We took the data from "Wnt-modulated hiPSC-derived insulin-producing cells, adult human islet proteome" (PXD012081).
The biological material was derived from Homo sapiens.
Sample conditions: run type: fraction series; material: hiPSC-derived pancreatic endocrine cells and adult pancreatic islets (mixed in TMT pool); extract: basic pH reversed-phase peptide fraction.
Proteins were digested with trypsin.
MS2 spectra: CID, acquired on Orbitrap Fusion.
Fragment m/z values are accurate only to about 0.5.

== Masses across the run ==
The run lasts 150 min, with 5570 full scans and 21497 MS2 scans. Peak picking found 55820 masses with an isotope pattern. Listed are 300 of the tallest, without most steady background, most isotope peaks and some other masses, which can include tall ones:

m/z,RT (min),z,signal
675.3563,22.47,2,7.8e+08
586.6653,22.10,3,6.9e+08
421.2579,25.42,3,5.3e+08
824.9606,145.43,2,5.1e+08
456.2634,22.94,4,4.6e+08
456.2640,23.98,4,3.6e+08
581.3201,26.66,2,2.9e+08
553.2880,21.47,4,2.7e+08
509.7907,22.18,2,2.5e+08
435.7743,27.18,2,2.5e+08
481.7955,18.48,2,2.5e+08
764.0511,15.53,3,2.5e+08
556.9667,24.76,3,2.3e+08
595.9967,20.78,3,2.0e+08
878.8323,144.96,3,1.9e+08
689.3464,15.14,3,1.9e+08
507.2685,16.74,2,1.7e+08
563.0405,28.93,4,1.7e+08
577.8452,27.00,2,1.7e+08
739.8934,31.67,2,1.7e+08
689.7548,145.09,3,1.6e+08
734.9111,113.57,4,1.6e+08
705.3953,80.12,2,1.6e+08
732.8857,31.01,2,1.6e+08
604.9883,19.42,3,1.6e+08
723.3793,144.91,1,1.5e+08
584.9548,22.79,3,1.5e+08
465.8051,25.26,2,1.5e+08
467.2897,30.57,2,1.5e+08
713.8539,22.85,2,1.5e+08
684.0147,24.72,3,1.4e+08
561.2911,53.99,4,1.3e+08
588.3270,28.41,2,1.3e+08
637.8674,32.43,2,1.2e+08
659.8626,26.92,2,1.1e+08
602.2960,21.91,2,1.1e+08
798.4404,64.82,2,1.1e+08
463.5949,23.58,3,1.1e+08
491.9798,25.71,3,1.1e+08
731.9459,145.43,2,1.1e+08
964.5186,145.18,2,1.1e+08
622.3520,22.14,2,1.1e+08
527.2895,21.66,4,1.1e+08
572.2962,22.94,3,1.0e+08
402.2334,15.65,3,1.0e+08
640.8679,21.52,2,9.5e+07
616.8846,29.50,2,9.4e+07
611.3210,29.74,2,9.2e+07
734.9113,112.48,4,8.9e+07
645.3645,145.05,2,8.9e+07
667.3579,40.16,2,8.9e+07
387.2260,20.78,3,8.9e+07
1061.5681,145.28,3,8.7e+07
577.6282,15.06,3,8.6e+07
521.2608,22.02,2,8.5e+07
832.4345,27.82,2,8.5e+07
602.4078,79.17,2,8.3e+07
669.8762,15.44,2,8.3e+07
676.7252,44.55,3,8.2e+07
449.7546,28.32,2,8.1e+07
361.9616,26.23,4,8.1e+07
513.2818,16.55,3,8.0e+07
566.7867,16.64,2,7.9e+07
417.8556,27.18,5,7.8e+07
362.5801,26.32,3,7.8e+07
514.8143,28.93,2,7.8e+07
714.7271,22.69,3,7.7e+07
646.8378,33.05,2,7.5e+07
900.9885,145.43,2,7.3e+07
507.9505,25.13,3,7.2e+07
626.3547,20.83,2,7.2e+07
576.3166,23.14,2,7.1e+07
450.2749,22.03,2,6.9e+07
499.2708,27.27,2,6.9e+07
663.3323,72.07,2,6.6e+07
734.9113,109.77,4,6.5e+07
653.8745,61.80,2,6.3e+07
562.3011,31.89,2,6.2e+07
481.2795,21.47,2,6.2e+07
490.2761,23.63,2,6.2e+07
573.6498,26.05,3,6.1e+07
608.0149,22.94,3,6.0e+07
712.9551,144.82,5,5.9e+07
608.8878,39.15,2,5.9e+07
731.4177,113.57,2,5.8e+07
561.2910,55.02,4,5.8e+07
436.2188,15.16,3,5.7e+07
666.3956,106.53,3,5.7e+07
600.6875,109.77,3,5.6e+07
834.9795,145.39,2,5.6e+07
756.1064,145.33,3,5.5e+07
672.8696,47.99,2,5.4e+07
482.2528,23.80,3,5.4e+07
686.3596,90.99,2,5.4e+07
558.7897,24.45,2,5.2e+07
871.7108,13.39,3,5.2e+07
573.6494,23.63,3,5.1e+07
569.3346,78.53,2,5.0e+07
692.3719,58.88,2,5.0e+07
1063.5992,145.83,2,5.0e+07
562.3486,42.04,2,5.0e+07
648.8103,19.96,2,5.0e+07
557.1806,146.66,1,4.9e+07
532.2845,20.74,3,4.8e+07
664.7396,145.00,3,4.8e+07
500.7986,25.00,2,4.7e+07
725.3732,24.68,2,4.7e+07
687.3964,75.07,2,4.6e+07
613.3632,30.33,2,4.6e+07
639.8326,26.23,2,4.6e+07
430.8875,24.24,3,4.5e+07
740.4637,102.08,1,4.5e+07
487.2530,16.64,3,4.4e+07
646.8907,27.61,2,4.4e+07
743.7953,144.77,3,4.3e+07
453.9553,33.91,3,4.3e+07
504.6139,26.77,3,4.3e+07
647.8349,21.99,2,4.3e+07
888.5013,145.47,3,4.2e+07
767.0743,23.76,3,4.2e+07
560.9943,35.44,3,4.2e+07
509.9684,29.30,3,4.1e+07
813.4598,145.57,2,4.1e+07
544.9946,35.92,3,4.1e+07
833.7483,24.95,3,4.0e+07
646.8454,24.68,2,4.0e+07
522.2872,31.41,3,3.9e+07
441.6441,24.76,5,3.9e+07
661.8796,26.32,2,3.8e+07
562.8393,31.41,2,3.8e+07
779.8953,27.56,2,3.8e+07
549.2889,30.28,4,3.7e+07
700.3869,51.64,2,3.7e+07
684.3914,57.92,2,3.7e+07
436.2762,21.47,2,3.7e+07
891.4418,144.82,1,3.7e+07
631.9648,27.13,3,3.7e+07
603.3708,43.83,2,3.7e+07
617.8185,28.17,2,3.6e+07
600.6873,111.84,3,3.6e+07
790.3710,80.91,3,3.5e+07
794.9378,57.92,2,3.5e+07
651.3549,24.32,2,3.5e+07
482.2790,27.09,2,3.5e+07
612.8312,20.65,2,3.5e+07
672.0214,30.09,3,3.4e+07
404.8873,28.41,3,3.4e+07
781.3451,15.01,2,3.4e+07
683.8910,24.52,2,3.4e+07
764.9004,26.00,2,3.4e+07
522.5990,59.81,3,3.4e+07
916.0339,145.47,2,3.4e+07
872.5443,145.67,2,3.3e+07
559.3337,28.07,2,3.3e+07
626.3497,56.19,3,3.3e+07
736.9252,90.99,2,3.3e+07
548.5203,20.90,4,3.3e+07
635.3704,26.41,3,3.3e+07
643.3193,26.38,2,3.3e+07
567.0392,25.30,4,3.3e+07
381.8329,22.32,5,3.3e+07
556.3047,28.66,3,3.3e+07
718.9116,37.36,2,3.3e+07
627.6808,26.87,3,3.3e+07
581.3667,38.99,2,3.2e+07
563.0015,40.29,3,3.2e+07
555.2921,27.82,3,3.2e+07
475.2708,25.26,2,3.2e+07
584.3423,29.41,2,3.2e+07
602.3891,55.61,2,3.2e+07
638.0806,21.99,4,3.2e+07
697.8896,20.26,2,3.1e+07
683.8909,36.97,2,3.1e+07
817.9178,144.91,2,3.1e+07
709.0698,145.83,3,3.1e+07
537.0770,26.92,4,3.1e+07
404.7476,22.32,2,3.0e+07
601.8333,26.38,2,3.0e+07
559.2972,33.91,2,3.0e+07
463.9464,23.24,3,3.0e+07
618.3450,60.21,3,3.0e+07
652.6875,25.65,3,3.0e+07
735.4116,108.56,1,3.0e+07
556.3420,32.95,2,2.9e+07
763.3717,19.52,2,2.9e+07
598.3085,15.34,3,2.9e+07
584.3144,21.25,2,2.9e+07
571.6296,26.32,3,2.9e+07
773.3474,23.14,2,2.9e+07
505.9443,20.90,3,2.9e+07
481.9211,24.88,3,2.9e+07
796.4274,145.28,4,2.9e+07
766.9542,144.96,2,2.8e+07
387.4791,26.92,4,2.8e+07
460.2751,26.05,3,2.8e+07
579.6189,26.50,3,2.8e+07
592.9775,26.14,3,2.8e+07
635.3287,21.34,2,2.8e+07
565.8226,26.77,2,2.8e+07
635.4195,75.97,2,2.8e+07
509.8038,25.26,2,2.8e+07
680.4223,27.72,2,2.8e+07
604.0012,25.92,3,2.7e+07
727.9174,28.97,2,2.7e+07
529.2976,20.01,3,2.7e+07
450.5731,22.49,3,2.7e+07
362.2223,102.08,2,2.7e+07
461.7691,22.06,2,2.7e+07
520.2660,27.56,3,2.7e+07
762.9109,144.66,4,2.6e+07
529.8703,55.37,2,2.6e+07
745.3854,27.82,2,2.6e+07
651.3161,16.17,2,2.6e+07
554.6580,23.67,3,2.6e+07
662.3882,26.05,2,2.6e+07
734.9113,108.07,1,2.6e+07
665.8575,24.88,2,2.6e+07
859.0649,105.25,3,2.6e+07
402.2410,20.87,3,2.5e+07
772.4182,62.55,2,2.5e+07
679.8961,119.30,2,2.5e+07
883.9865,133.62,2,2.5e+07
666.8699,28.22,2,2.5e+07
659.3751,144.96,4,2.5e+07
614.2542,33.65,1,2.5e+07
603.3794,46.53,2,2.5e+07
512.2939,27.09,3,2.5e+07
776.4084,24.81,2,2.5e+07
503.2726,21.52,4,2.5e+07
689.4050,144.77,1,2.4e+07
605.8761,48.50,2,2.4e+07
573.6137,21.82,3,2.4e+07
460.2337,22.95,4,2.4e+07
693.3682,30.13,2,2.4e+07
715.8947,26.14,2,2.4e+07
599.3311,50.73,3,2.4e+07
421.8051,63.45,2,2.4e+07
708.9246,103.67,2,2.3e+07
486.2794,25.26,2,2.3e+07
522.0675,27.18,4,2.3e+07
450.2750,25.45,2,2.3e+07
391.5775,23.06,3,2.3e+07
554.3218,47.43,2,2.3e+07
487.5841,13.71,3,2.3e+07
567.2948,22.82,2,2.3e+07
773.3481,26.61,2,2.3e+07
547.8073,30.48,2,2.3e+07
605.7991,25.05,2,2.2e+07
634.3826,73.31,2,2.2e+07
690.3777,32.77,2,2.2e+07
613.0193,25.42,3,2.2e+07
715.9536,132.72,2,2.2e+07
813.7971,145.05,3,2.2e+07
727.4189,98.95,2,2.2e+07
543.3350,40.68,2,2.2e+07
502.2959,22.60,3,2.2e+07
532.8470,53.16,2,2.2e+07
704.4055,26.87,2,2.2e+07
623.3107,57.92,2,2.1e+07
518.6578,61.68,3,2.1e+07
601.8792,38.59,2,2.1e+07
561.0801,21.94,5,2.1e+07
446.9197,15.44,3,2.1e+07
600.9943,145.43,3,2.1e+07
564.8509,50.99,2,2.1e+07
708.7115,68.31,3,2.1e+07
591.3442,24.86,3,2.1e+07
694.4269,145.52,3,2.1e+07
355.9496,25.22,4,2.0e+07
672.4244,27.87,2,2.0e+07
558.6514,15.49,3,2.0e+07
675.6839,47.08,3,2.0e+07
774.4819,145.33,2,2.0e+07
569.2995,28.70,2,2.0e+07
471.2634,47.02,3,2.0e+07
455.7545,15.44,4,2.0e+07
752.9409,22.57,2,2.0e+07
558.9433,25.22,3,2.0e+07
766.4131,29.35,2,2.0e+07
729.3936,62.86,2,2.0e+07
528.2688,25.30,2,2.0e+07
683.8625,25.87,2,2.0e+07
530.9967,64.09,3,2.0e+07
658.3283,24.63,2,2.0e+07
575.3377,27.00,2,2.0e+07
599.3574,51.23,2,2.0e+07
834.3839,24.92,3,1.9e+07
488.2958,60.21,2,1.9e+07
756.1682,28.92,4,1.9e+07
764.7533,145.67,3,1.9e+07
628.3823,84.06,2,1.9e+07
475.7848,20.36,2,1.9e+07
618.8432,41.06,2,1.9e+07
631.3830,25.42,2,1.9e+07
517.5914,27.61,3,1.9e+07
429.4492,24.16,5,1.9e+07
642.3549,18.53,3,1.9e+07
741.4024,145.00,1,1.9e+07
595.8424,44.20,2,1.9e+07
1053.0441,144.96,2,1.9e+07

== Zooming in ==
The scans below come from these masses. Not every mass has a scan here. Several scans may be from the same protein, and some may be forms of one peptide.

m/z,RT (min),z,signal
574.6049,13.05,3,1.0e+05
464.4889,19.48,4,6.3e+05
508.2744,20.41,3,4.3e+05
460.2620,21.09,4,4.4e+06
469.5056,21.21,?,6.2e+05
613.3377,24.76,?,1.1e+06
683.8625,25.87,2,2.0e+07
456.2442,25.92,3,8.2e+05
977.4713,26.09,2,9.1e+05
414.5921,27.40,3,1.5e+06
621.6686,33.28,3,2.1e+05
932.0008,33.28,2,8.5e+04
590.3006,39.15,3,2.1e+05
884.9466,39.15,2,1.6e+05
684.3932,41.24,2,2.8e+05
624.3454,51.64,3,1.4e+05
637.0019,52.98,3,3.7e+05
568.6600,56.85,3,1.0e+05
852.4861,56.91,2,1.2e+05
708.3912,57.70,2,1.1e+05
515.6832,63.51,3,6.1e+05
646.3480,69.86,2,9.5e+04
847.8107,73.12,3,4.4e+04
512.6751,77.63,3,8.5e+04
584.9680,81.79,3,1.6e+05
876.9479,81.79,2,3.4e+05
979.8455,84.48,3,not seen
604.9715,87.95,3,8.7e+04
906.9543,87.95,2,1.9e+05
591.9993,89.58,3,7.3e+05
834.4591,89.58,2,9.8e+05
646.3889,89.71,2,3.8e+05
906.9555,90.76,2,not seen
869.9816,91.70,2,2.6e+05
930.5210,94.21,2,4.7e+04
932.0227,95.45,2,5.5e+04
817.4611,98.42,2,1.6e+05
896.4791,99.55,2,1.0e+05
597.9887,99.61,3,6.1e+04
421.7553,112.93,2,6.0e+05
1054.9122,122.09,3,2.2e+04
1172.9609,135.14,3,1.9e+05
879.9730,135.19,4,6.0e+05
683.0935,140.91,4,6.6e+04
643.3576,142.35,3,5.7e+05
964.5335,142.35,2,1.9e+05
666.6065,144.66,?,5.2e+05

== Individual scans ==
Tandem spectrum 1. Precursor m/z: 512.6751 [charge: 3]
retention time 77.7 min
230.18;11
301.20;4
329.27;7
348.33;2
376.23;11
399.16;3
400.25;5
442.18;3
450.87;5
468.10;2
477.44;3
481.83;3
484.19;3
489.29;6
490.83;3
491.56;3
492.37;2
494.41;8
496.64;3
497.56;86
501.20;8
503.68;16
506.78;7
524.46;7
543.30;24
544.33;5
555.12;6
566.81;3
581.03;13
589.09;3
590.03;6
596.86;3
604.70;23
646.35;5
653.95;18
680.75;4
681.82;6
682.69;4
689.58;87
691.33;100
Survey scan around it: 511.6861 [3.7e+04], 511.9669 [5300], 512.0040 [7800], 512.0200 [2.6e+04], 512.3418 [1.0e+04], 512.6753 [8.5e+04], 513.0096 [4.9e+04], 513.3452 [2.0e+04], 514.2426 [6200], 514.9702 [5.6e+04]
Interpreted peaks: y1 +K(+229.16) = 376.23, y2 +I = 489.29, y4++ +K(+229.16)F = 497.56, y6++ +VD = 604.70, b1 +(+229.16)-V = 329.27, b3 +VD = 543.30, b4++ +K(+229.16) = 450.87, b5++ +F = 524.46, b6++ +I = 581.03, a1 = 301.20, a2 = 400.25, b3 13C = 544.33
Hits:
1. (+229.16)-VVDK(+229.16)FIK(+229.16) (99%)

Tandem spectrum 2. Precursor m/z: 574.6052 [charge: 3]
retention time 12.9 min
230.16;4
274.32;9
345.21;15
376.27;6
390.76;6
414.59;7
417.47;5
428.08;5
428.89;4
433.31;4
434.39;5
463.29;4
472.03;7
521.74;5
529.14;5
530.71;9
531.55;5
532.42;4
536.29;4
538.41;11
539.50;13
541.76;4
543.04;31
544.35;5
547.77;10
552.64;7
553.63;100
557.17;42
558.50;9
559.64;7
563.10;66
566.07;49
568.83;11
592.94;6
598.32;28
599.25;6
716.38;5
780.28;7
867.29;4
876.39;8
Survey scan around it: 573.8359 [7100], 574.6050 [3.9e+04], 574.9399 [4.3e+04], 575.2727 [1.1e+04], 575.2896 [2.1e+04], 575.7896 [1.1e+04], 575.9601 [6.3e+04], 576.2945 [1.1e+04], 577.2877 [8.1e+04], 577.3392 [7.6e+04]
Interpreted peaks: y1 +K(+229.16) = 376.27, y2 +C(+57.02) = 536.29, y4 +PM(+15.99) = 780.28, y4++ = 390.76, y5 +S = 867.29, y5++ = 434.39, y7++ +PC(+57.02) = 563.10, b3 +(+229.16)-AC(+57.02)H = 598.32, a2 = 433.31, parent-H2O+++ = 568.83, b3 13C = 599.25
Hits:
1. (+229.16)-AC(+57.02)HPC(+57.02)SPM(+15.99)C(+57.02)K(+229.16) (95%)

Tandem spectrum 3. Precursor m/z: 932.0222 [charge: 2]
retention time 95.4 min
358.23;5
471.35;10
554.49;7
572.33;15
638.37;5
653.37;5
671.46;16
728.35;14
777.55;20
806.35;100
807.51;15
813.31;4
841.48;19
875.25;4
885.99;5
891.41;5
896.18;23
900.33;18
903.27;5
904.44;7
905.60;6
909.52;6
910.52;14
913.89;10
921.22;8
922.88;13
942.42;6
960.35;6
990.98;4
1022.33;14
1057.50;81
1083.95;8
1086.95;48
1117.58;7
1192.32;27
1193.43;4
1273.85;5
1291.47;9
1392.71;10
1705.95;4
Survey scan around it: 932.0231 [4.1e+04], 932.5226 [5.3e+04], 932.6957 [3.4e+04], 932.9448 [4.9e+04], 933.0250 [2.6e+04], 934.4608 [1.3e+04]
Interpreted peaks: y8 = 806.35, y9 +N(+0.98) = 921.22, y10 +T = 1022.33, y12 +GI = 1192.32, y13 +V = 1291.47, y14 +T = 1392.71, b2 +(+229.16)-GA = 358.23, b3 +L = 471.35, b4 +T = 572.33, b5 +V = 671.46, b6 +G = 728.35, b7 +I = 841.48, b8 +T = 942.42, b9 +N(+0.98) = 1057.50, y9-H2O = 903.27, y9-NH3 = 904.44, y11-H2O = 1117.58, b4-H2O = 554.49, b5-H2O = 653.37, a7 = 813.31, parent-H2O++ = 922.88, y8 13C = 807.51, y12 13C = 1193.43
Hits:
1. (+229.16)-GALTVGITN(+0.98)TVGSSISR (98%)

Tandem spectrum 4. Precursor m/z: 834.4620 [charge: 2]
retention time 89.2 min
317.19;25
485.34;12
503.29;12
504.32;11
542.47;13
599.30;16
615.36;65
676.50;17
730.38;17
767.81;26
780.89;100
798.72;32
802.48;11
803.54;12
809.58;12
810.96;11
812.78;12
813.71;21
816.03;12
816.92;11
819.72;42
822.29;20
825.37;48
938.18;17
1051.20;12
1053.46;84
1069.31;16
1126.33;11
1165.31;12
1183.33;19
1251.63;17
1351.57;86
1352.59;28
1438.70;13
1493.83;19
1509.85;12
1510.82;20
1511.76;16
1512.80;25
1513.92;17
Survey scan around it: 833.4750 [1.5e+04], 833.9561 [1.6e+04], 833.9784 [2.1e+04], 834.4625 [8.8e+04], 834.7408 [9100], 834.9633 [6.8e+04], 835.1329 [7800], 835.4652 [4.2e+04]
Interpreted peaks: y5 = 615.36, y6 +D = 730.38, y9 +PLE = 1069.31, y10 +G = 1126.33, y13 +PAG = 1351.57, y13++ = 676.50, b1 +(+229.16)-S = 317.19, b3 +PA = 485.34, b4 +G = 542.47, b5 +G = 599.30, b7 +PL = 809.58, b9 +ED = 1053.46, b11 +VV = 1251.63, b13 +IE = 1493.83, parent-H2O++ = 825.37, y13 13C = 1352.59
Hits:
1. (+229.16)-SPAGGPLEDVVIER (99%)

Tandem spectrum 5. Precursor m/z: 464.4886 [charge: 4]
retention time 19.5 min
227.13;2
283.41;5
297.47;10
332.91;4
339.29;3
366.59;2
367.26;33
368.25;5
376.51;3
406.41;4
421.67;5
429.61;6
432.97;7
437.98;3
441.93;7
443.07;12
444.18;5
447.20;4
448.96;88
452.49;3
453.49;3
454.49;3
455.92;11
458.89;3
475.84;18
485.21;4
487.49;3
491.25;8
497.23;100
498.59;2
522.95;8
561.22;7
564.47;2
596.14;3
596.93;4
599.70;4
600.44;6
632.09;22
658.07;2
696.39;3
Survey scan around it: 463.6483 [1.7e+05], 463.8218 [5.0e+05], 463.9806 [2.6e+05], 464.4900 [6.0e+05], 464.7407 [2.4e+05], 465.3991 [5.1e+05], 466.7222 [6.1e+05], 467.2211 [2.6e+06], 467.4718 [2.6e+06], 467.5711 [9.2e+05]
Interpreted peaks: y11++ = 632.09, y12++ +E = 696.39, y13+++ +P = 497.23, b1 +(+229.16)-H = 367.26, b3++ +PE = 297.47, a1 = 339.29, y7-H2O++ or y7-NH3++ = 443.07, b1 13C = 368.25
Hits:
1. (+229.16)-HPEAM(+15.99)AAVRDEIDR (95%)

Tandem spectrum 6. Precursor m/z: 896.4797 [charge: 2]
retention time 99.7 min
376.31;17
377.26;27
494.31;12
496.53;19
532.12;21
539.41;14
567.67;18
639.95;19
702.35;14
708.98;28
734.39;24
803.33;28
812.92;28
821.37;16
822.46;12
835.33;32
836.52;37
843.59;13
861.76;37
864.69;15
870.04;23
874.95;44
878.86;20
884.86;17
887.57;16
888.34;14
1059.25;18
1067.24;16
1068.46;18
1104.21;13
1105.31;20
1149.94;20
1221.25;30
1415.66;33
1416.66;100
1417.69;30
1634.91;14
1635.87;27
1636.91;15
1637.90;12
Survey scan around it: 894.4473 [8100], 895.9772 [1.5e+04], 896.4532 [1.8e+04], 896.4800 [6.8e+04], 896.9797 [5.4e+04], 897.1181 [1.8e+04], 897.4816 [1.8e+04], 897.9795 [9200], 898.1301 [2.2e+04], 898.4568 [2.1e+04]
Interpreted peaks: y1 +K(+229.16) = 376.31, y2 +Y = 539.41, y3 +Y = 702.35, y9 = 1415.66, b1 +(+229.16)-F = 377.26, b9 = 1416.66, parent-H2O++ = 887.57, b9 13C = 1417.69
Hits:
1. (+229.16)-FPTLC(+57.02)NQYYK(+229.16) (99%)

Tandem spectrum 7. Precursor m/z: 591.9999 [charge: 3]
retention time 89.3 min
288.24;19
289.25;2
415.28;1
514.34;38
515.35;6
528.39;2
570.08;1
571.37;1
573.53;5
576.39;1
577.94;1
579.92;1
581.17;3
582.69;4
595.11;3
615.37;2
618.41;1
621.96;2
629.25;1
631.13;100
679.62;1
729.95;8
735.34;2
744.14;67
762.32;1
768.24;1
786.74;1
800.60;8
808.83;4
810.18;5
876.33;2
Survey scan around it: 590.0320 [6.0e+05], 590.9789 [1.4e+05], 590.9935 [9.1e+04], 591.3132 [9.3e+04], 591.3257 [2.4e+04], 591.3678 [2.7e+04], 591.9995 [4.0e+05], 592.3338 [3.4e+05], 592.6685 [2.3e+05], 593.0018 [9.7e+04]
Interpreted peaks: y2 +LR = 288.24, y4 +PE = 514.34, b8++ = 573.53, b9++ +D = 631.13, b11++ +PE = 744.14, b12++ +L = 800.60, y4 13C = 515.35
Hits:
1. (+229.16)-GQLSFNLRDPELR (99%)

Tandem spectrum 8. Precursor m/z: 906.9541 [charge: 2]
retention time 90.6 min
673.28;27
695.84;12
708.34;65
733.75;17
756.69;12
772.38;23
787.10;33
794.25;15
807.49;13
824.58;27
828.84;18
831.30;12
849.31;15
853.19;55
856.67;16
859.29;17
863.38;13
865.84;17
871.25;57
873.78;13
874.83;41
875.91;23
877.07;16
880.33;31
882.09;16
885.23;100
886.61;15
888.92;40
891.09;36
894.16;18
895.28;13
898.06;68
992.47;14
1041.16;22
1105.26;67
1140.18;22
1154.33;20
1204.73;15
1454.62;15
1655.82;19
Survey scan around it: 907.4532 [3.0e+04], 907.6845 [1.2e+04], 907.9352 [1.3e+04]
Interpreted peaks: y6 = 708.34, y9 +SMD = 1041.16, y13 = 1454.62, b4 = 673.28, b5 +V = 772.38, b6 +S = 859.29, b8 +MD = 1105.26, a6 = 831.30, parent-H2O++ = 898.06
Hits:
1. (+229.16)-ENAEVSMDVSLAYR (90%)

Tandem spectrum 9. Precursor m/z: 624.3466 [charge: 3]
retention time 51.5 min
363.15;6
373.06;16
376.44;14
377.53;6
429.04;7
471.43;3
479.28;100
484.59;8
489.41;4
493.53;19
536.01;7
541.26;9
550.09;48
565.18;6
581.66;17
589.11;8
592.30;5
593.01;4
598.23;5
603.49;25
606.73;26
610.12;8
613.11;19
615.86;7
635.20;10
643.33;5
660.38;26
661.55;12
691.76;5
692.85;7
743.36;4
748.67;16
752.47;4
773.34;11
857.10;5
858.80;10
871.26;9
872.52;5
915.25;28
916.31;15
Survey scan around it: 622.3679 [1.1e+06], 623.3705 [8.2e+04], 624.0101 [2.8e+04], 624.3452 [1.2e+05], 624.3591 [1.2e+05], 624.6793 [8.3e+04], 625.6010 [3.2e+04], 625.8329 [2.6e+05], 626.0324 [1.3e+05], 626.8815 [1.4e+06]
Interpreted peaks: y1 +K(+229.16) = 376.44, y2 +L = 489.41, y3 +N = 603.49, y4 +G = 660.38, y5 +L = 773.34, b6++ = 493.53, b7++ +L = 550.09, b8++ +L = 606.73, b9++ +G = 635.20, b10++ +N = 691.76, b11++ +L = 748.67, y2-H2O = 471.43, y4-NH3 = 643.33, y4 13C = 661.55
Hits:
1. (+229.16)-C(+57.02)NNHTELLGNLK(+229.16) (99%)

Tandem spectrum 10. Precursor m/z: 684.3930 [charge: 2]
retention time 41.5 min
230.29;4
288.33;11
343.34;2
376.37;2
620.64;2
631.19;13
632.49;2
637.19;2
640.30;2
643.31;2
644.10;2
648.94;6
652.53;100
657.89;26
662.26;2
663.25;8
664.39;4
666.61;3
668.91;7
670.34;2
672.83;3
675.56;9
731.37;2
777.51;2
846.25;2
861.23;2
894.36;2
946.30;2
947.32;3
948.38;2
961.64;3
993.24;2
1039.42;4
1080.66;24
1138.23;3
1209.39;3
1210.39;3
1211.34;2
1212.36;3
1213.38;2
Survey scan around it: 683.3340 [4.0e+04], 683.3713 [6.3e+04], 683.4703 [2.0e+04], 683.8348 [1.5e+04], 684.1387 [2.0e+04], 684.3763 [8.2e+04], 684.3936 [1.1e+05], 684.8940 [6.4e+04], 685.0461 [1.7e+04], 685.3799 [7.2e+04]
Interpreted peaks: y1 +K(+229.16) = 376.37, parent-H2O++ = 675.56
Hits:
1. (+229.16)-LM(+15.99)TIC(+57.02)QK(+229.16) (90%)

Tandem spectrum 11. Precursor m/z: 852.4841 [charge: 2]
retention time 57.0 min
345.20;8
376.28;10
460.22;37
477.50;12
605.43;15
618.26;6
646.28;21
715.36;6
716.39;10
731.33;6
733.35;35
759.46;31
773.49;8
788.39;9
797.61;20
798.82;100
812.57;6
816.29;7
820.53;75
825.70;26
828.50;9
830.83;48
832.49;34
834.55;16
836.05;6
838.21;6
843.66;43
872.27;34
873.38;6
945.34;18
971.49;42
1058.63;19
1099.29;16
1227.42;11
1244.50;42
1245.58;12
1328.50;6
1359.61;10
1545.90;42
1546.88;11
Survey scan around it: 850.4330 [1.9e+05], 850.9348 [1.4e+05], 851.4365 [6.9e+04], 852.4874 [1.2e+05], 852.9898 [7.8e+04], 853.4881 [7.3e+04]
Interpreted peaks: y1 +K(+229.16) = 376.28, y2 +T = 477.50, y3 +Q = 605.43, y4 +Q = 733.35, y5 +V = 832.49, y6 +L = 945.34, y7 +L = 1058.63, y9 +GE = 1244.50, y10 +D = 1359.61, b1 +(+229.16)-D = 345.20, b2 +D = 460.22, b4 +GE = 646.28, b5 +L = 759.46, b6 +L = 872.27, b7 +V = 971.49, b9 +QQ = 1227.42, b10 +T = 1328.50, y4-H2O = 715.36, y4-NH3 = 716.39, a4 = 618.26, a5 = 731.33, parent-H2O++ = 843.66, b6 13C = 873.38, y9 13C = 1245.58
Hits:
1. (+229.16)-DDGELLVQQTK(+229.16) (99%)

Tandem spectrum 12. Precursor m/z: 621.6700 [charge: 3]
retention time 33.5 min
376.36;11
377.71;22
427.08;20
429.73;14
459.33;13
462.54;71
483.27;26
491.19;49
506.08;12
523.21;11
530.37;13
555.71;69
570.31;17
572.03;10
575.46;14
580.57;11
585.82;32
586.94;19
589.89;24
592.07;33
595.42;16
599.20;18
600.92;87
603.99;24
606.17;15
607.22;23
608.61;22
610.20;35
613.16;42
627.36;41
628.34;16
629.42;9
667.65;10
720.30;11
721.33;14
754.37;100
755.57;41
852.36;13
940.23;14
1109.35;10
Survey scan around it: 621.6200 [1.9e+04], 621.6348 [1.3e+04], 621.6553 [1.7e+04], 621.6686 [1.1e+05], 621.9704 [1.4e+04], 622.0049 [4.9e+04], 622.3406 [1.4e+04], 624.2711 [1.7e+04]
Interpreted peaks: y8 = 754.37, y8++ = 377.71, y11++ +AGE = 506.08, b3 +(+229.16)-GAT = 459.33, b5 +PA = 627.36, b7 +PQ = 852.36, b9++ +AG = 491.19, b10++ +E = 555.71, b11++ +P = 603.99, y6 or y12++ = 570.31, b5 13C = 628.34
Hits:
1. (+229.16)-GATPAPQAGEPSPGLGAR (90%)

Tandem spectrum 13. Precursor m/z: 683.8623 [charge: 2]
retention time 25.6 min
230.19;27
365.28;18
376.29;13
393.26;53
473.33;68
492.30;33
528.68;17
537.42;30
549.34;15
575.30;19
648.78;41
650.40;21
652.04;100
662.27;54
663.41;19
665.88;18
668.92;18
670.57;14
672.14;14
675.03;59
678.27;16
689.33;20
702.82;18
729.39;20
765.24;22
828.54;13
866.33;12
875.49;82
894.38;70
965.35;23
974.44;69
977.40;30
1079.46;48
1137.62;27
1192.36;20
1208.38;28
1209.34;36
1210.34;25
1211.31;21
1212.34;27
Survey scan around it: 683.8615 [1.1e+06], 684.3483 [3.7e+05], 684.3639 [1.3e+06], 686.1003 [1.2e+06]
Interpreted peaks: y4 = 473.33, y6 +SE = 689.33, y8 +GE = 875.49, y9 +V = 974.44, b1 +(+229.16)-Y = 393.26, b2 +V = 492.30, b3 +G = 549.34, b4 +E = 678.27, b5 +S = 765.24, b6 +E = 894.38, b7 +A = 965.35, b8 +N = 1079.46, b9 +I = 1192.36, a1 = 365.28, a4 = 650.40, parent-H2O++ = 675.03
Hits:
1. (+229.16)-YVGESEANIR (99%)

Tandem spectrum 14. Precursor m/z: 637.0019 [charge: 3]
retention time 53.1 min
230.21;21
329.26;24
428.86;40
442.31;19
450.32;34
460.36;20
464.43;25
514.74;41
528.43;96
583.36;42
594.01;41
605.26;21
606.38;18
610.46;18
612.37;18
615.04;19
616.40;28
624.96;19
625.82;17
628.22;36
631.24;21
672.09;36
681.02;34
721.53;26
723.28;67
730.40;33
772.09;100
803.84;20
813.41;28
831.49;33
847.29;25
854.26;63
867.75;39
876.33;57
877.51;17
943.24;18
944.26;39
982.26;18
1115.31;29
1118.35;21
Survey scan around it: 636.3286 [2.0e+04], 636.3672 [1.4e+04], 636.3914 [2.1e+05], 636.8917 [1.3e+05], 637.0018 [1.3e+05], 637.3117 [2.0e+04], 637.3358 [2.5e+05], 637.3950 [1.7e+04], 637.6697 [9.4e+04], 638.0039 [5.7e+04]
Interpreted peaks: y3 +FQR = 450.32, y6 +SSV = 723.28, y7 +M = 854.26, y8 +Q = 982.26, b5++ = 428.86, b6++ +A = 464.43, b7++ +Q = 528.43, b8++ +M = 594.01, b10++ +SS = 681.02, b11++ +V = 730.40, b12++ +F = 803.84, b13++ +Q = 867.75, b3-NH3 = 612.37, b9-H2O++ = 628.22, b11-H2O++ = 721.53, parent-H2O+++ = 631.24
Hits:
1. (+229.16)-RENLNAQMSSVFQR (99%)

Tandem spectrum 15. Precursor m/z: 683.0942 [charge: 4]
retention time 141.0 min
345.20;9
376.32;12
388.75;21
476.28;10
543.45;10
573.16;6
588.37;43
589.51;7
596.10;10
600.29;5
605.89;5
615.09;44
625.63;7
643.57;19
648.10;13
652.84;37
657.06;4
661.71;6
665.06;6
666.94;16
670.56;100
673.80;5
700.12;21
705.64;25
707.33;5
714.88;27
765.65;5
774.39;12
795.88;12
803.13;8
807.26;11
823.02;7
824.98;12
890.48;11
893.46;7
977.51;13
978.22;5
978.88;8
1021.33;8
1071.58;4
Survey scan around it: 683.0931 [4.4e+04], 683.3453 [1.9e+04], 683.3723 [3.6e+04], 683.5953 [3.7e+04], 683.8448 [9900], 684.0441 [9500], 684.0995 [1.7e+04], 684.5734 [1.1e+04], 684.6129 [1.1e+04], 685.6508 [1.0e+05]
Interpreted peaks: y1 +K(+229.16) = 376.32, y3 +PD = 588.37, y4 +W = 774.39, y11++ = 823.02, y14++ +PPD = 977.51, y17+++ +C(+57.02)RD = 795.88, b1 +(+229.16)-D = 345.20, b4++ +C(+57.02)RD = 388.75, b7++ +PPD = 543.45, b11++ = 824.98, b12++ +H = 893.46, b12+++ = 596.10, b13+++ +G = 615.09, b14+++ +L = 652.84, b15++ +W = 1071.58, b15+++ = 714.88, y3 13C = 589.51
Hits:
1. (+229.16)-DC(+57.02)RDPPDYWTIHGLWPDK(+229.16) (99%)

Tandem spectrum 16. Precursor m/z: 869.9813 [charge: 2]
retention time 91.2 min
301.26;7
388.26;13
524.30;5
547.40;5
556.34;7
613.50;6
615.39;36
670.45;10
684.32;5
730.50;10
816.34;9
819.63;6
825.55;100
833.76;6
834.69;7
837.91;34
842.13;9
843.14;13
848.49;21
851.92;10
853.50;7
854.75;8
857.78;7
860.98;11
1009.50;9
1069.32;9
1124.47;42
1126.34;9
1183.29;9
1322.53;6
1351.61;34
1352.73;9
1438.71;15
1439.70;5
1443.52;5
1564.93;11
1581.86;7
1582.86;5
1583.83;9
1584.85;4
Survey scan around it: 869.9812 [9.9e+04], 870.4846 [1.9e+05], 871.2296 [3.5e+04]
Compared with scan 4, the neutral mass is about 71.04 Da heavier. The peaks in common include scan 4's y5, y6, y9, y10 and y13. Shifted by that mass: scan 4's b1 to 388.26 (b2 here), b3 to 556.34 (b4 here), b4 to 613.50 (b5 here), b5 to 670.45 (b6 here), b9 to 1124.47 (b10 here).
Interpreted peaks: y5 = 615.39, y6 +D = 730.50, y9 +PLE = 1069.32, y10 +G = 1126.34, y13 +PAG = 1351.61, y14 +S = 1438.71, b1 +(+229.16)-A = 301.26, b2 +S = 388.26, b4 +PA = 556.34, b5 +G = 613.50, b6 +G = 670.45, b9 +PLE = 1009.50, b10 +D = 1124.47, b12 +VV = 1322.53, b14 +IE = 1564.93, parent-H2O++ = 860.98, y13 13C = 1352.73, y14 13C = 1439.70
Hits:
1. (+229.16)-ASPAGGPLEDVVIER (99%)

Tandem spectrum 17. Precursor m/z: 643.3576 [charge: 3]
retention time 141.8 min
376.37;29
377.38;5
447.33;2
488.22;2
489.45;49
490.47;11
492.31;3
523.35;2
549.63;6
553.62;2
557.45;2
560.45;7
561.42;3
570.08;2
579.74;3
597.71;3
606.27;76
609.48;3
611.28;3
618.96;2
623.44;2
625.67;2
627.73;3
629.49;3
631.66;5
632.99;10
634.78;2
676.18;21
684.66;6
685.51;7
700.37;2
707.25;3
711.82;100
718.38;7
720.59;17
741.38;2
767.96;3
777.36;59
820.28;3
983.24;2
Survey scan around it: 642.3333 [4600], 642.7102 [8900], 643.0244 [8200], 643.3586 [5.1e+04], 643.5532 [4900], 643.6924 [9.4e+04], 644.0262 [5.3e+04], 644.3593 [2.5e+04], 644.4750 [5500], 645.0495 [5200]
Interpreted peaks: y1 +K(+229.16) = 376.37, y2 +I = 489.45, y5 +ASA = 718.38, b5 = 707.25, b7++ +LY = 492.31, b9++ +NL = 606.27, b12++ +ASA = 720.59, b13++ +I = 777.36, y4-H2O = 629.49, b12-H2O++ = 711.82, y10-H2O++ or b11-H2O++ = 676.18, y1 13C = 377.38, y2 13C = 490.47
Hits:
1. (+229.16)-DASGM(+15.99)LYNLASAIK(+229.16) (99%)

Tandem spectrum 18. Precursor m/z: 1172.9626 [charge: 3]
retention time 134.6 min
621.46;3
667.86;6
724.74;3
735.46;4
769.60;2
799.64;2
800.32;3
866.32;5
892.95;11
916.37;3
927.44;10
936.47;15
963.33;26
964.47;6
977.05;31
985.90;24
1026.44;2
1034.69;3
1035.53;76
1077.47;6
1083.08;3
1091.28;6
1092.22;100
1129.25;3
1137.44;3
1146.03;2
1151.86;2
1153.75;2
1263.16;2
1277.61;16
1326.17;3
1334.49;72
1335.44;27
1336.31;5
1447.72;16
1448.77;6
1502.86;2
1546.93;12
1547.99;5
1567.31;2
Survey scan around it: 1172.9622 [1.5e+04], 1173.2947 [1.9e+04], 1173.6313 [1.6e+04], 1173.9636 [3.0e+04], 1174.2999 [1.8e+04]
Interpreted peaks: y8 = 866.32, y9 +P = 963.33, y10 +N = 1077.47, y12 +PC(+57.02) = 1334.49, y12++ = 667.86, y13 +L = 1447.72, y14 +V = 1546.93, b4 = 916.37, b7++ +PVE = 621.46, b9++ +VE = 735.46, b12++ +EGE = 892.95, b13++ +S = 936.47, b14++ +V = 985.90, b15++ +V = 1035.53, b16++ +L = 1092.22, b19++ +PC(+57.02)N = 1277.61, b20++ +P = 1326.17, b13-H2O++ = 927.44, b14-H2O++ = 977.05, b15-H2O++ = 1026.44, b16-H2O++ = 1083.08, y9 13C = 964.47, y12 13C = 1335.44, y13 13C = 1448.77, y14 13C = 1547.99
Hits:
1. (+229.16)-ETVK(+229.16)PVEVEEGESVVLPC(+57.02)NPPPSAEPLR (99%)

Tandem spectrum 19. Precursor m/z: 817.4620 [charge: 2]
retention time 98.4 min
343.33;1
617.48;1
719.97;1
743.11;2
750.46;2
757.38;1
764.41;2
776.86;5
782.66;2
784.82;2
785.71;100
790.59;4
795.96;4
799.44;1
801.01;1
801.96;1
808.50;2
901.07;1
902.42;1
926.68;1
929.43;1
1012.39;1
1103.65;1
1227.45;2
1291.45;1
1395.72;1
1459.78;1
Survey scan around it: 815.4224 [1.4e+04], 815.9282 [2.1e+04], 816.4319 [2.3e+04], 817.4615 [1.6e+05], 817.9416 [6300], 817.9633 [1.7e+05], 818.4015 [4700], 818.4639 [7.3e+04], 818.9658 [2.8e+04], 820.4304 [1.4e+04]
Interpreted peaks: b8 = 1103.65, b11 +NLE = 1459.78, parent-H2O++ = 808.50
Hits:
1. (+229.16)-LSQM(+15.99)ATILNLER (90%)

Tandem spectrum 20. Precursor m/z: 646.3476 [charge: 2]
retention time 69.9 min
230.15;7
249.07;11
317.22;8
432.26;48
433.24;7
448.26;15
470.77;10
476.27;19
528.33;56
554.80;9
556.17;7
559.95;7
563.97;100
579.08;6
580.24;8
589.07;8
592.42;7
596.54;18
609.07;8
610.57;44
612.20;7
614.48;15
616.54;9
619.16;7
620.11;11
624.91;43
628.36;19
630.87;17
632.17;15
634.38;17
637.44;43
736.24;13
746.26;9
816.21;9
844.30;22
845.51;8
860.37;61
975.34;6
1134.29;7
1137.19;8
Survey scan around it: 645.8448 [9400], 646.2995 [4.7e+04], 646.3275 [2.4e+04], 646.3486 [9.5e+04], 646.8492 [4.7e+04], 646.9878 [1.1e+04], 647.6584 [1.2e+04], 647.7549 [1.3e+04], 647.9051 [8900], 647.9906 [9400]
Interpreted peaks: y4 = 432.26, y8 = 844.30, y9 +M = 975.34, b1 +(+229.16)-S = 317.22, b2 +M = 448.26, b4 +PS = 632.17, b6 +LD = 860.37, parent-H2O++ = 637.44, y4 13C = 433.24
Hits:
1. (+229.16)-SMPSLDLSGR (90%)

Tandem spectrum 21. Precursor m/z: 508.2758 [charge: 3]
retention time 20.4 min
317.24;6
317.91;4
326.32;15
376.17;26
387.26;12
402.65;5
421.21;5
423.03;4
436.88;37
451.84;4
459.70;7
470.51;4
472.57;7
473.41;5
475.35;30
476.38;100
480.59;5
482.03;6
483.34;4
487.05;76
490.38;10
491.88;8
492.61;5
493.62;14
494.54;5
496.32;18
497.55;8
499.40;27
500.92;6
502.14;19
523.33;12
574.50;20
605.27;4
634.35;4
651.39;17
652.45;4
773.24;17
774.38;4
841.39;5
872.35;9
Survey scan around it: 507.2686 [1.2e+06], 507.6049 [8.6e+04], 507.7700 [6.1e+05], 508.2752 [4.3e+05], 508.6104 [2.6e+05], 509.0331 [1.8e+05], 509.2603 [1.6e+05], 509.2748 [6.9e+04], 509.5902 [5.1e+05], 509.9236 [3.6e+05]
Interpreted peaks: y1 +K(+229.16) = 376.17, y2 +M(+15.99) = 523.33, y3 +Q = 651.39, y3++ = 326.32, y6++ +PAV = 459.70, b4 = 605.27, b6 +PA = 773.24, b6++ = 387.26, b7 +V = 872.35, b7++ = 436.88, b8++ +Q = 500.92, y3-NH3 = 634.35, b8-H2O++ = 491.88, b9++ or y8-H2O++ = 574.50, parent-H2O+++ = 502.14, y3 13C = 652.45, b6 13C = 774.38
Hits:
1. (+229.16)-AGC(+57.02)SPAVQM(+15.99)K(+229.16) (99%)

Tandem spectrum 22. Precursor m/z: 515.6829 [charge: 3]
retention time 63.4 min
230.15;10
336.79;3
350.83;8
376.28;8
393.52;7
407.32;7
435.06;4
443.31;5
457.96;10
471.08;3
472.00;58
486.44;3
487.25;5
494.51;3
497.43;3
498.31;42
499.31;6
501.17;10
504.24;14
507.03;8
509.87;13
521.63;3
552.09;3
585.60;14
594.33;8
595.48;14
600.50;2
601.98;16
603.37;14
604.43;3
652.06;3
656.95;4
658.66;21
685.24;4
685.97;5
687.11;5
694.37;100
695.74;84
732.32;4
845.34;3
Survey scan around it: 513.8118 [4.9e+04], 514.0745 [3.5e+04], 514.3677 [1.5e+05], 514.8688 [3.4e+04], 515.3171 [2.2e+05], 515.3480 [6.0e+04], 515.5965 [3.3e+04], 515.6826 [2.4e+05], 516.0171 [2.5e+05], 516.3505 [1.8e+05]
Interpreted peaks: y1 +K(+229.16) = 376.28, y2 +Q = 504.24, y3 +V = 603.37, y4 +E = 732.32, y6++ +K(+229.16)L = 601.98, b2++ +(+229.16)-LK(+229.16) = 350.83, b3++ +L = 407.32, b4++ +E = 472.00, b5++ +V = 521.63, b6++ +Q = 585.60, y2-NH3 = 487.25, parent-H2O+++ = 509.87, y3 13C = 604.43
Hits:
1. (+229.16)-LK(+229.16)LEVQK(+229.16) (90%)
2. (+229.16)-IIK(+229.16)EVQK(+229.16) (5%)
More than one sequence is compatible with the scan.

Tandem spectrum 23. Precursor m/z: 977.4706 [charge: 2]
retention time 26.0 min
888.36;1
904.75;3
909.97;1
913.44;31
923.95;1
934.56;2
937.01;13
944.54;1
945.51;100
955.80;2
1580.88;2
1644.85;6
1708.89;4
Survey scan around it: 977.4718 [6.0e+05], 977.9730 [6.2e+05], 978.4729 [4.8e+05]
Interpreted peaks: b14 = 1708.89
Hits:
1. (+229.16)-INM(+15.99)NGINNSSGM(+15.99)VDAR (60%)
2. none of these (40%)

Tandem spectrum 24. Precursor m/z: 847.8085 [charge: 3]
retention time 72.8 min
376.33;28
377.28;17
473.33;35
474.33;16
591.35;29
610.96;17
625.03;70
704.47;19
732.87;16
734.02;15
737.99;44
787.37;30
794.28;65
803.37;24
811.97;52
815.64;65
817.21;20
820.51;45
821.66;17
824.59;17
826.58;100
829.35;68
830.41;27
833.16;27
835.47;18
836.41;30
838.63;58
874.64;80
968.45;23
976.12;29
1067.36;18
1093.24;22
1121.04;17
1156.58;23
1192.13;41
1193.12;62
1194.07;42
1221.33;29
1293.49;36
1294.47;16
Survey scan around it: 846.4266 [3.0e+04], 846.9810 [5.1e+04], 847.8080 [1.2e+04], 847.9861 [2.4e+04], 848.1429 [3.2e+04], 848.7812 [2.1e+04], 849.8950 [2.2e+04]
Interpreted peaks: y1 +K(+229.16) = 376.33, y3 +SQ = 591.35, y4 +I = 704.47, y6 +TY = 968.45, y7 +V = 1067.36, y9 +PE = 1293.49, y11++ +PK(+229.16) = 874.64, y15++ = 1121.04, b5 = 794.28, b7++ +PK(+229.16) = 625.03, b9++ +PE = 737.99, b10++ +V = 787.37, b13++ +TYI = 976.12, y9 13C = 1294.47
Hits:
1. (+229.16)-ASYNEPK(+229.16)PEVTYISQK(+229.16) (99%)

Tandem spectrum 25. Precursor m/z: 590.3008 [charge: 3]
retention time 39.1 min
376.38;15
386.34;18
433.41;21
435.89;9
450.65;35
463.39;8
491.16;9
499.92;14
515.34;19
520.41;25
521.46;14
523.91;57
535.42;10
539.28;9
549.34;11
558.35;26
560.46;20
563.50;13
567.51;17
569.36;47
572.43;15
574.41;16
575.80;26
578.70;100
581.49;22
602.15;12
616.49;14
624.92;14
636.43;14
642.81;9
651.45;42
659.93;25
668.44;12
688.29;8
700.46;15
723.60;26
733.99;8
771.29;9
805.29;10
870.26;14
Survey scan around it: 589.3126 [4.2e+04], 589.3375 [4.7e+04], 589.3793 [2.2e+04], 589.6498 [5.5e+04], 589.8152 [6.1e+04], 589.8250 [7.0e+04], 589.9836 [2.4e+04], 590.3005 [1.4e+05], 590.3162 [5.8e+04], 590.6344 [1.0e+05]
Against scan 14, the neutral mass is about 140.10 Da lighter. The peaks in common include scan 14's y6. Moved by the same mass, divided by the ion's charge: that scan's b8++ to 523.91 (b7++ here), b12++ to 733.99 (b11++ here).
Interpreted peaks: y4 = 549.34, y5 +S = 636.43, y6 +S = 723.60, y7++ +M(+15.99) = 435.89, y8++ +Q = 499.92, y9++ +A = 535.42, b4 = 700.46, b6++ +AQ = 450.65, b7++ +M(+15.99) = 523.91, b8++ +S = 567.51, b11++ +SVF = 733.99, b3-NH3 = 569.36, b10-H2O++ = 651.45
Hits:
1. (+229.16)-ENLNAQM(+15.99)SSVFQR (99%)

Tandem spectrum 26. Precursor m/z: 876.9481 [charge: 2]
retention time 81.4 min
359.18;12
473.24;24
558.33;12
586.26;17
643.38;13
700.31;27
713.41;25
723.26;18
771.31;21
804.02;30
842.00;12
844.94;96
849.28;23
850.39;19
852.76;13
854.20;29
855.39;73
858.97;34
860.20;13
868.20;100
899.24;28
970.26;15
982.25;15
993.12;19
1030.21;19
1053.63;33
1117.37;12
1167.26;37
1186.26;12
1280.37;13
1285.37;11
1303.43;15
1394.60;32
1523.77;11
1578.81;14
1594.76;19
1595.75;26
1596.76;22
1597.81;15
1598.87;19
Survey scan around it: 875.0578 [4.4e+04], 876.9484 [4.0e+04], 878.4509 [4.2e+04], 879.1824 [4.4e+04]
Compared with scan 14, this peptide measures about 156.10 Da lighter. The peaks in common include that scan's y6, y7 and y8.
Interpreted peaks: y6 = 723.26, y7 +M = 854.20, y8 +Q = 982.25, y9 +A = 1053.63, y10 +N = 1167.26, y11 +L = 1280.37, y12 +N = 1394.60, b1 +(+229.16)-E = 359.18, b2 +N = 473.24, b3 +L = 586.26, b4 +N = 700.31, b5 +A = 771.31, b6 +Q = 899.24, b7 +M = 1030.21, b8 +S = 1117.37, b10 +SV = 1303.43, b12 +FQ = 1578.81, a3 = 558.33, parent-H2O++ = 868.20
Hits:
1. (+229.16)-ENLNAQMSSVFQR (99%)

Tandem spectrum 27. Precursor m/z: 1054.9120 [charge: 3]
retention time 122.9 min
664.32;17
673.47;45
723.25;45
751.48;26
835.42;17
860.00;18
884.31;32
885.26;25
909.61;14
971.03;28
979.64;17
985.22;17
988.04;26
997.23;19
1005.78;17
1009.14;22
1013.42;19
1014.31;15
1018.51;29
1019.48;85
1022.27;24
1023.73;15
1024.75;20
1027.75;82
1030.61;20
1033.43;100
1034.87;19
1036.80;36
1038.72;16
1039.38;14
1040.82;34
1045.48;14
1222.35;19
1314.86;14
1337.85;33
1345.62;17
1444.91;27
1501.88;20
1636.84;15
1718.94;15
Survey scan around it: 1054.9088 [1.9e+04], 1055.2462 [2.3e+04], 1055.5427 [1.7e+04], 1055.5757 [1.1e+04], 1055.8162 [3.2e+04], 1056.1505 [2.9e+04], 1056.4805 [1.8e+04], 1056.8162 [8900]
Interpreted peaks: y8 = 1222.35, y13 = 1718.94, y13++ = 860.00, y14++ +V = 909.61, b8 = 1345.62, b8++ = 673.47, b9 +V = 1444.91, b9++ = 723.25, b10 +G = 1501.88, b10++ = 751.48, b14++ = 971.03, b15++ +N = 1027.75, b20++ = 1337.85, b15-H2O++ or b15-NH3++ = 1019.48
Hits:
1. (+229.16)-TK(+229.16)LESLSQVGPVNENVM(+15.99)EEDLK(+229.16) (90%)

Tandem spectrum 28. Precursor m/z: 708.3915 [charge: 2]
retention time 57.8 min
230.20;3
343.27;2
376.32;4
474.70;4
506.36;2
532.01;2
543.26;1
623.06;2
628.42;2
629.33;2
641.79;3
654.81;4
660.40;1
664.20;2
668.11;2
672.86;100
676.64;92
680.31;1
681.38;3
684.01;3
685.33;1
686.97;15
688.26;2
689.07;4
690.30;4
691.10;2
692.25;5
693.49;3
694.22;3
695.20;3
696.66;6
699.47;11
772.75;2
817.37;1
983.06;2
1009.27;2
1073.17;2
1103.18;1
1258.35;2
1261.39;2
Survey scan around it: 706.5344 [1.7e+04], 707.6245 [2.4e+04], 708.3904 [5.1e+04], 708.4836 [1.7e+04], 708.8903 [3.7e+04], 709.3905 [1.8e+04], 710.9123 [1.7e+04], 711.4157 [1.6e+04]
Interpreted peaks: y1 +K(+229.16) = 376.32, b3 +(+229.16)-IYW = 692.25, parent-H2O++ = 699.47
Hits:
1. (+229.16)-IYWM(+15.99)NSK(+229.16) (90%)

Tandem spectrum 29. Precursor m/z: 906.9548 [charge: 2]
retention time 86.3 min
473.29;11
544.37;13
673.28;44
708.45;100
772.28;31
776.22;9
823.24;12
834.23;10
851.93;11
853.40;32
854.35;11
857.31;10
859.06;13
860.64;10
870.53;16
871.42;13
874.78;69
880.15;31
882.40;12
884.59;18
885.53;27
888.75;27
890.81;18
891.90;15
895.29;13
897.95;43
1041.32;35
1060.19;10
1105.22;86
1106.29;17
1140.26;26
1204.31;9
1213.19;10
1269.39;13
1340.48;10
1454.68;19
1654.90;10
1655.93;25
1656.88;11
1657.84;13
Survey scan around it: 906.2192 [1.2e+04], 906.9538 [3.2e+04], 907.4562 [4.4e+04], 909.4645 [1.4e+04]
Same precursor as scan 8, but 4 min earlier. Shared peaks include that scan's b4, b5, b6, b8, y6, y9 and y13.
Interpreted peaks: y6 = 708.45, y7 +D = 823.24, y9 +SM = 1041.32, y10 +V = 1140.26, y11 +E = 1269.39, y12 +A = 1340.48, y13 +N = 1454.68, b2 +(+229.16)-EN = 473.29, b3 +A = 544.37, b4 +E = 673.28, b5 +V = 772.28, b6 +S = 859.06, b8 +MD = 1105.22, b9 +V = 1204.31, parent-H2O++ = 897.95, b8 13C = 1106.29
Hits:
1. (+229.16)-ENAEVSMDVSLAYR (99%)

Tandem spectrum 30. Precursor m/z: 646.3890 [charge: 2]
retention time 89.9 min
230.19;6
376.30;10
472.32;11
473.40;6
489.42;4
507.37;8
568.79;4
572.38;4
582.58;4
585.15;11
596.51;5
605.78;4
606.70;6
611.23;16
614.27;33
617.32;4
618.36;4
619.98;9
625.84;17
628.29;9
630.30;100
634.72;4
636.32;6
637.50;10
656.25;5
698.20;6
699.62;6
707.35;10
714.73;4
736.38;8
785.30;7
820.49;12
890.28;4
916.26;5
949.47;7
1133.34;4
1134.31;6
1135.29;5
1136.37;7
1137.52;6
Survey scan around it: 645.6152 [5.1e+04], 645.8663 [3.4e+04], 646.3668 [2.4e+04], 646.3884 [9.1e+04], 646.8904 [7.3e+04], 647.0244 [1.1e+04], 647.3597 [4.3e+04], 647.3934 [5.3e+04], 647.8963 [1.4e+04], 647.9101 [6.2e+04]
Interpreted peaks: y1 +K(+229.16) = 376.30, y2 +M = 507.37, y3 +E = 636.32, y4 +A = 707.35, y5 +L = 820.49, y6 +E = 949.47, b2 +(+229.16)-LE = 472.32, b3 +L = 585.15, b4 +A = 656.25, b5 +E = 785.30, y3-H2O = 618.36, a4 = 628.29, parent-H2O++ = 637.50
Hits:
1. (+229.16)-LELAEMK(+229.16) (90%)

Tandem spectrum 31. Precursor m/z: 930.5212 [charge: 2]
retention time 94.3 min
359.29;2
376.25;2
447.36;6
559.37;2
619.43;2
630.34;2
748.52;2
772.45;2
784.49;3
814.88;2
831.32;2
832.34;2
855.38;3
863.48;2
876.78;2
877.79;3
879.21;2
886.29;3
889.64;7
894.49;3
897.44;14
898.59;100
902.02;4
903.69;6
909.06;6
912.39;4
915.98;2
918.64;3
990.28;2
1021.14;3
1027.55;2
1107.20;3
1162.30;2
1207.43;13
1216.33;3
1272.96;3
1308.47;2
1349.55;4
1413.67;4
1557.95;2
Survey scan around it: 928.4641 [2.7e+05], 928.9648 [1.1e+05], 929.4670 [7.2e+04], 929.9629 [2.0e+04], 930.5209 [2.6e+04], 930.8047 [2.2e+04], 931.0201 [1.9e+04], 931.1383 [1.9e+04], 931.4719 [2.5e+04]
Interpreted peaks: y1 +K(+229.16) = 376.25, y2 +A = 447.36, y4 +GD = 619.43, y5 +E = 748.52, b6 = 886.29, b11 = 1413.67, y1-NH3 = 359.29
Hits:
1. (+229.16)-M(+15.99)GPNLQLIEGDAK(+229.16) (75%)
2. none of these (25%)

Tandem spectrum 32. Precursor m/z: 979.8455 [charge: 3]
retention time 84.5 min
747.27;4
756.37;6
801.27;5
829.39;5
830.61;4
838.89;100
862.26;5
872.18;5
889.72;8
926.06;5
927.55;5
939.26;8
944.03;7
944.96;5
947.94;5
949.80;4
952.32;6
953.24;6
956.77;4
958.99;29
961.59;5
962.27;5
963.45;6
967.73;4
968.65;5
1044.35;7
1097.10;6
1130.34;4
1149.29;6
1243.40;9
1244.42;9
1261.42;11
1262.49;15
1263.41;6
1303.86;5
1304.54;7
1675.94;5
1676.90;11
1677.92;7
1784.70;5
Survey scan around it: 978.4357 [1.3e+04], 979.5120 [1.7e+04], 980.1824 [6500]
Interpreted peaks: y7 = 801.27, y15 = 1675.94, y15++ = 838.89, y24++ = 1303.86, b5 = 756.37, b10 = 1261.42, b15++ = 889.72, b16++ +V = 939.26, y15-H2O++ = 829.39, b10-H2O = 1243.40, b10-NH3 = 1244.42
Hits:
1. (+229.16)-TPQTVAGYTIPPGHQVC(+57.02)VSPTVNQR at M+1 (40%)
2. (+229.16)-TPQTVAGYTIPPGHQVC(+57.02)VSPTVN(+0.98)QR (5%)
3. (+229.16)-TPQTVAGYTIPPGHQ(+0.98)VC(+57.02)VSPTVNQR (5%)
4. none of these (50%)

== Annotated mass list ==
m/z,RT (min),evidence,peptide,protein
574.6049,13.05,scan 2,(+229.16)-AC(+57.02)HPC(+57.02)SPM(+15.99)C(+57.02)K(+229.16),ERBB2
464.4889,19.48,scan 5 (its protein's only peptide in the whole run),(+229.16)-HPEAM(+15.99)AAVRDEIDR,CYP7B1 (rests on one peptide)
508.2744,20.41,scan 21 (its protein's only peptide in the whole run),(+229.16)-AGC(+57.02)SPAVQM(+15.99)K(+229.16),PIAS1 (rests on one peptide)
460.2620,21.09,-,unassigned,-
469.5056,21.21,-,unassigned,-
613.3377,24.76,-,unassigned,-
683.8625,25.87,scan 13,(+229.16)-YVGESEANIR,NSF
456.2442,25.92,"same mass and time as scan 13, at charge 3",(+229.16)-YVGESEANIR,NSF
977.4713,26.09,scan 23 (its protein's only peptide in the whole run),(+229.16)-INM(+15.99)NGINNSSGM(+15.99)VDAR (uncertain),"UBE2V2, if the peptide is right (rests on one peptide)"
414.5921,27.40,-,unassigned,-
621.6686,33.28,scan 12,(+229.16)-GATPAPQAGEPSPGLGAR,RTN1
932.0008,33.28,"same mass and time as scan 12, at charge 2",(+229.16)-GATPAPQAGEPSPGLGAR,RTN1
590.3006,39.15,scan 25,(+229.16)-ENLNAQM(+15.99)SSVFQR,XPO4
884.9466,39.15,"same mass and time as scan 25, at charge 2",(+229.16)-ENLNAQM(+15.99)SSVFQR,XPO4
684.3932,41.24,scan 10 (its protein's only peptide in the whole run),(+229.16)-LM(+15.99)TIC(+57.02)QK(+229.16),PRPF18 (rests on one peptide)
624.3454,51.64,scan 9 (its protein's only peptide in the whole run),(+229.16)-C(+57.02)NNHTELLGNLK(+229.16),BBS2 (rests on one peptide)
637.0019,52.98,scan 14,(+229.16)-RENLNAQMSSVFQR,XPO4
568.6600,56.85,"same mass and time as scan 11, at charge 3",(+229.16)-DDGELLVQQTK(+229.16),NSF
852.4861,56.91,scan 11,(+229.16)-DDGELLVQQTK(+229.16),NSF
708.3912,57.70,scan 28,(+229.16)-IYWM(+15.99)NSK(+229.16),L1CAM
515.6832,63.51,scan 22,(+229.16)-LK(+229.16)LEVQK(+229.16),TRIP10
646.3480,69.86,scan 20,(+229.16)-SMPSLDLSGR,SORBS1
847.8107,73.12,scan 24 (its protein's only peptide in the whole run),(+229.16)-ASYNEPK(+229.16)PEVTYISQK(+229.16),TEX2 (rests on one peptide)
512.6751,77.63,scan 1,(+229.16)-VVDK(+229.16)FIK(+229.16),COG4
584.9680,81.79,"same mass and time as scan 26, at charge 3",(+229.16)-ENLNAQMSSVFQR,XPO4
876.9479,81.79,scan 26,(+229.16)-ENLNAQMSSVFQR,XPO4
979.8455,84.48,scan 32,(+229.16)-TPQTVAGYTIPPGHQVC(+57.02)VSPTVNQR at M+1 (only a guess),"CYP51A1, if the peptide is right"
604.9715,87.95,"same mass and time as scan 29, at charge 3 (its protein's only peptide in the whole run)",(+229.16)-ENAEVSMDVSLAYR,WLS (rests on one peptide)
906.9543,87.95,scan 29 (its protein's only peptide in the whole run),(+229.16)-ENAEVSMDVSLAYR,WLS (rests on one peptide)
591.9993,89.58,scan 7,(+229.16)-GQLSFNLRDPELR,L1CAM
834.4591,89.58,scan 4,(+229.16)-SPAGGPLEDVVIER,FKBP10
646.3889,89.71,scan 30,(+229.16)-LELAEMK(+229.16),-
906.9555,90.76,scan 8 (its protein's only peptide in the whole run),(+229.16)-ENAEVSMDVSLAYR,WLS (rests on one peptide)
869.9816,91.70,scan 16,(+229.16)-ASPAGGPLEDVVIER,FKBP10
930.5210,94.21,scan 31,(+229.16)-M(+15.99)GPNLQLIEGDAK(+229.16) (uncertain),"COG4, if the peptide is right"
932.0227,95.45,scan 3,(+229.16)-GALTVGITN(+0.98)TVGSSISR,GFPT1
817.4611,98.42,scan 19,(+229.16)-LSQM(+15.99)ATILNLER,COG4
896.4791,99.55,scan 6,(+229.16)-FPTLC(+57.02)NQYYK(+229.16),XPO4
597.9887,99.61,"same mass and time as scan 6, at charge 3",(+229.16)-FPTLC(+57.02)NQYYK(+229.16),XPO4
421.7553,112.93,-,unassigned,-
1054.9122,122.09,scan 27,(+229.16)-TK(+229.16)LESLSQVGPVNENVM(+15.99)EEDLK(+229.16),ZNF638
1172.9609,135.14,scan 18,(+229.16)-ETVK(+229.16)PVEVEEGESVVLPC(+57.02)NPPPSAEPLR,L1CAM
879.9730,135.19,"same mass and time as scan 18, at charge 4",(+229.16)-ETVK(+229.16)PVEVEEGESVVLPC(+57.02)NPPPSAEPLR,L1CAM
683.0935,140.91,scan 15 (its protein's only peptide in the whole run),(+229.16)-DC(+57.02)RDPPDYWTIHGLWPDK(+229.16),RNASET2 (rests on one peptide)
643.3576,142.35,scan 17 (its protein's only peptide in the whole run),(+229.16)-DASGM(+15.99)LYNLASAIK(+229.16),DCLK1 (rests on one peptide)
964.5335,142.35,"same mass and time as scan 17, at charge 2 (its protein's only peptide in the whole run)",(+229.16)-DASGM(+15.99)LYNLASAIK(+229.16),DCLK1 (rests on one peptide)
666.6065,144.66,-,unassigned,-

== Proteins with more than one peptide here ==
- Scans 1 and 19: 2 peptides of Conserved oligomeric Golgi complex subunit 4 (COG4, Q9H9E3). These scans cover residues 317-323 and 730-741 of its 785 residues. Scan 31 may belong here too.
- Scans 4 and 16: 2 peptides of Peptidyl-prolyl cis-trans isomerase FKBP10 (FKBP10, Q96AY3). These scans cover residues 34-48 of its 582 residues.
- Scans 6, 14, 25 and 26: 3 peptides of Exportin-4 (XPO4, Q9C0E2). These scans cover residues 212-225 and 973-982 of its 1151 residues.
- Scans 7, 18 and 28: 3 peptides of Neural cell adhesion molecule L1 (L1CAM, P32004). These scans cover residues 141-175 and 964-976 of its 1257 residues.
- Scans 11 and 13: 2 peptides of Vesicle-fusing ATPase (NSF, P46459). These scans cover residues 294-303 and 519-529 of its 744 residues.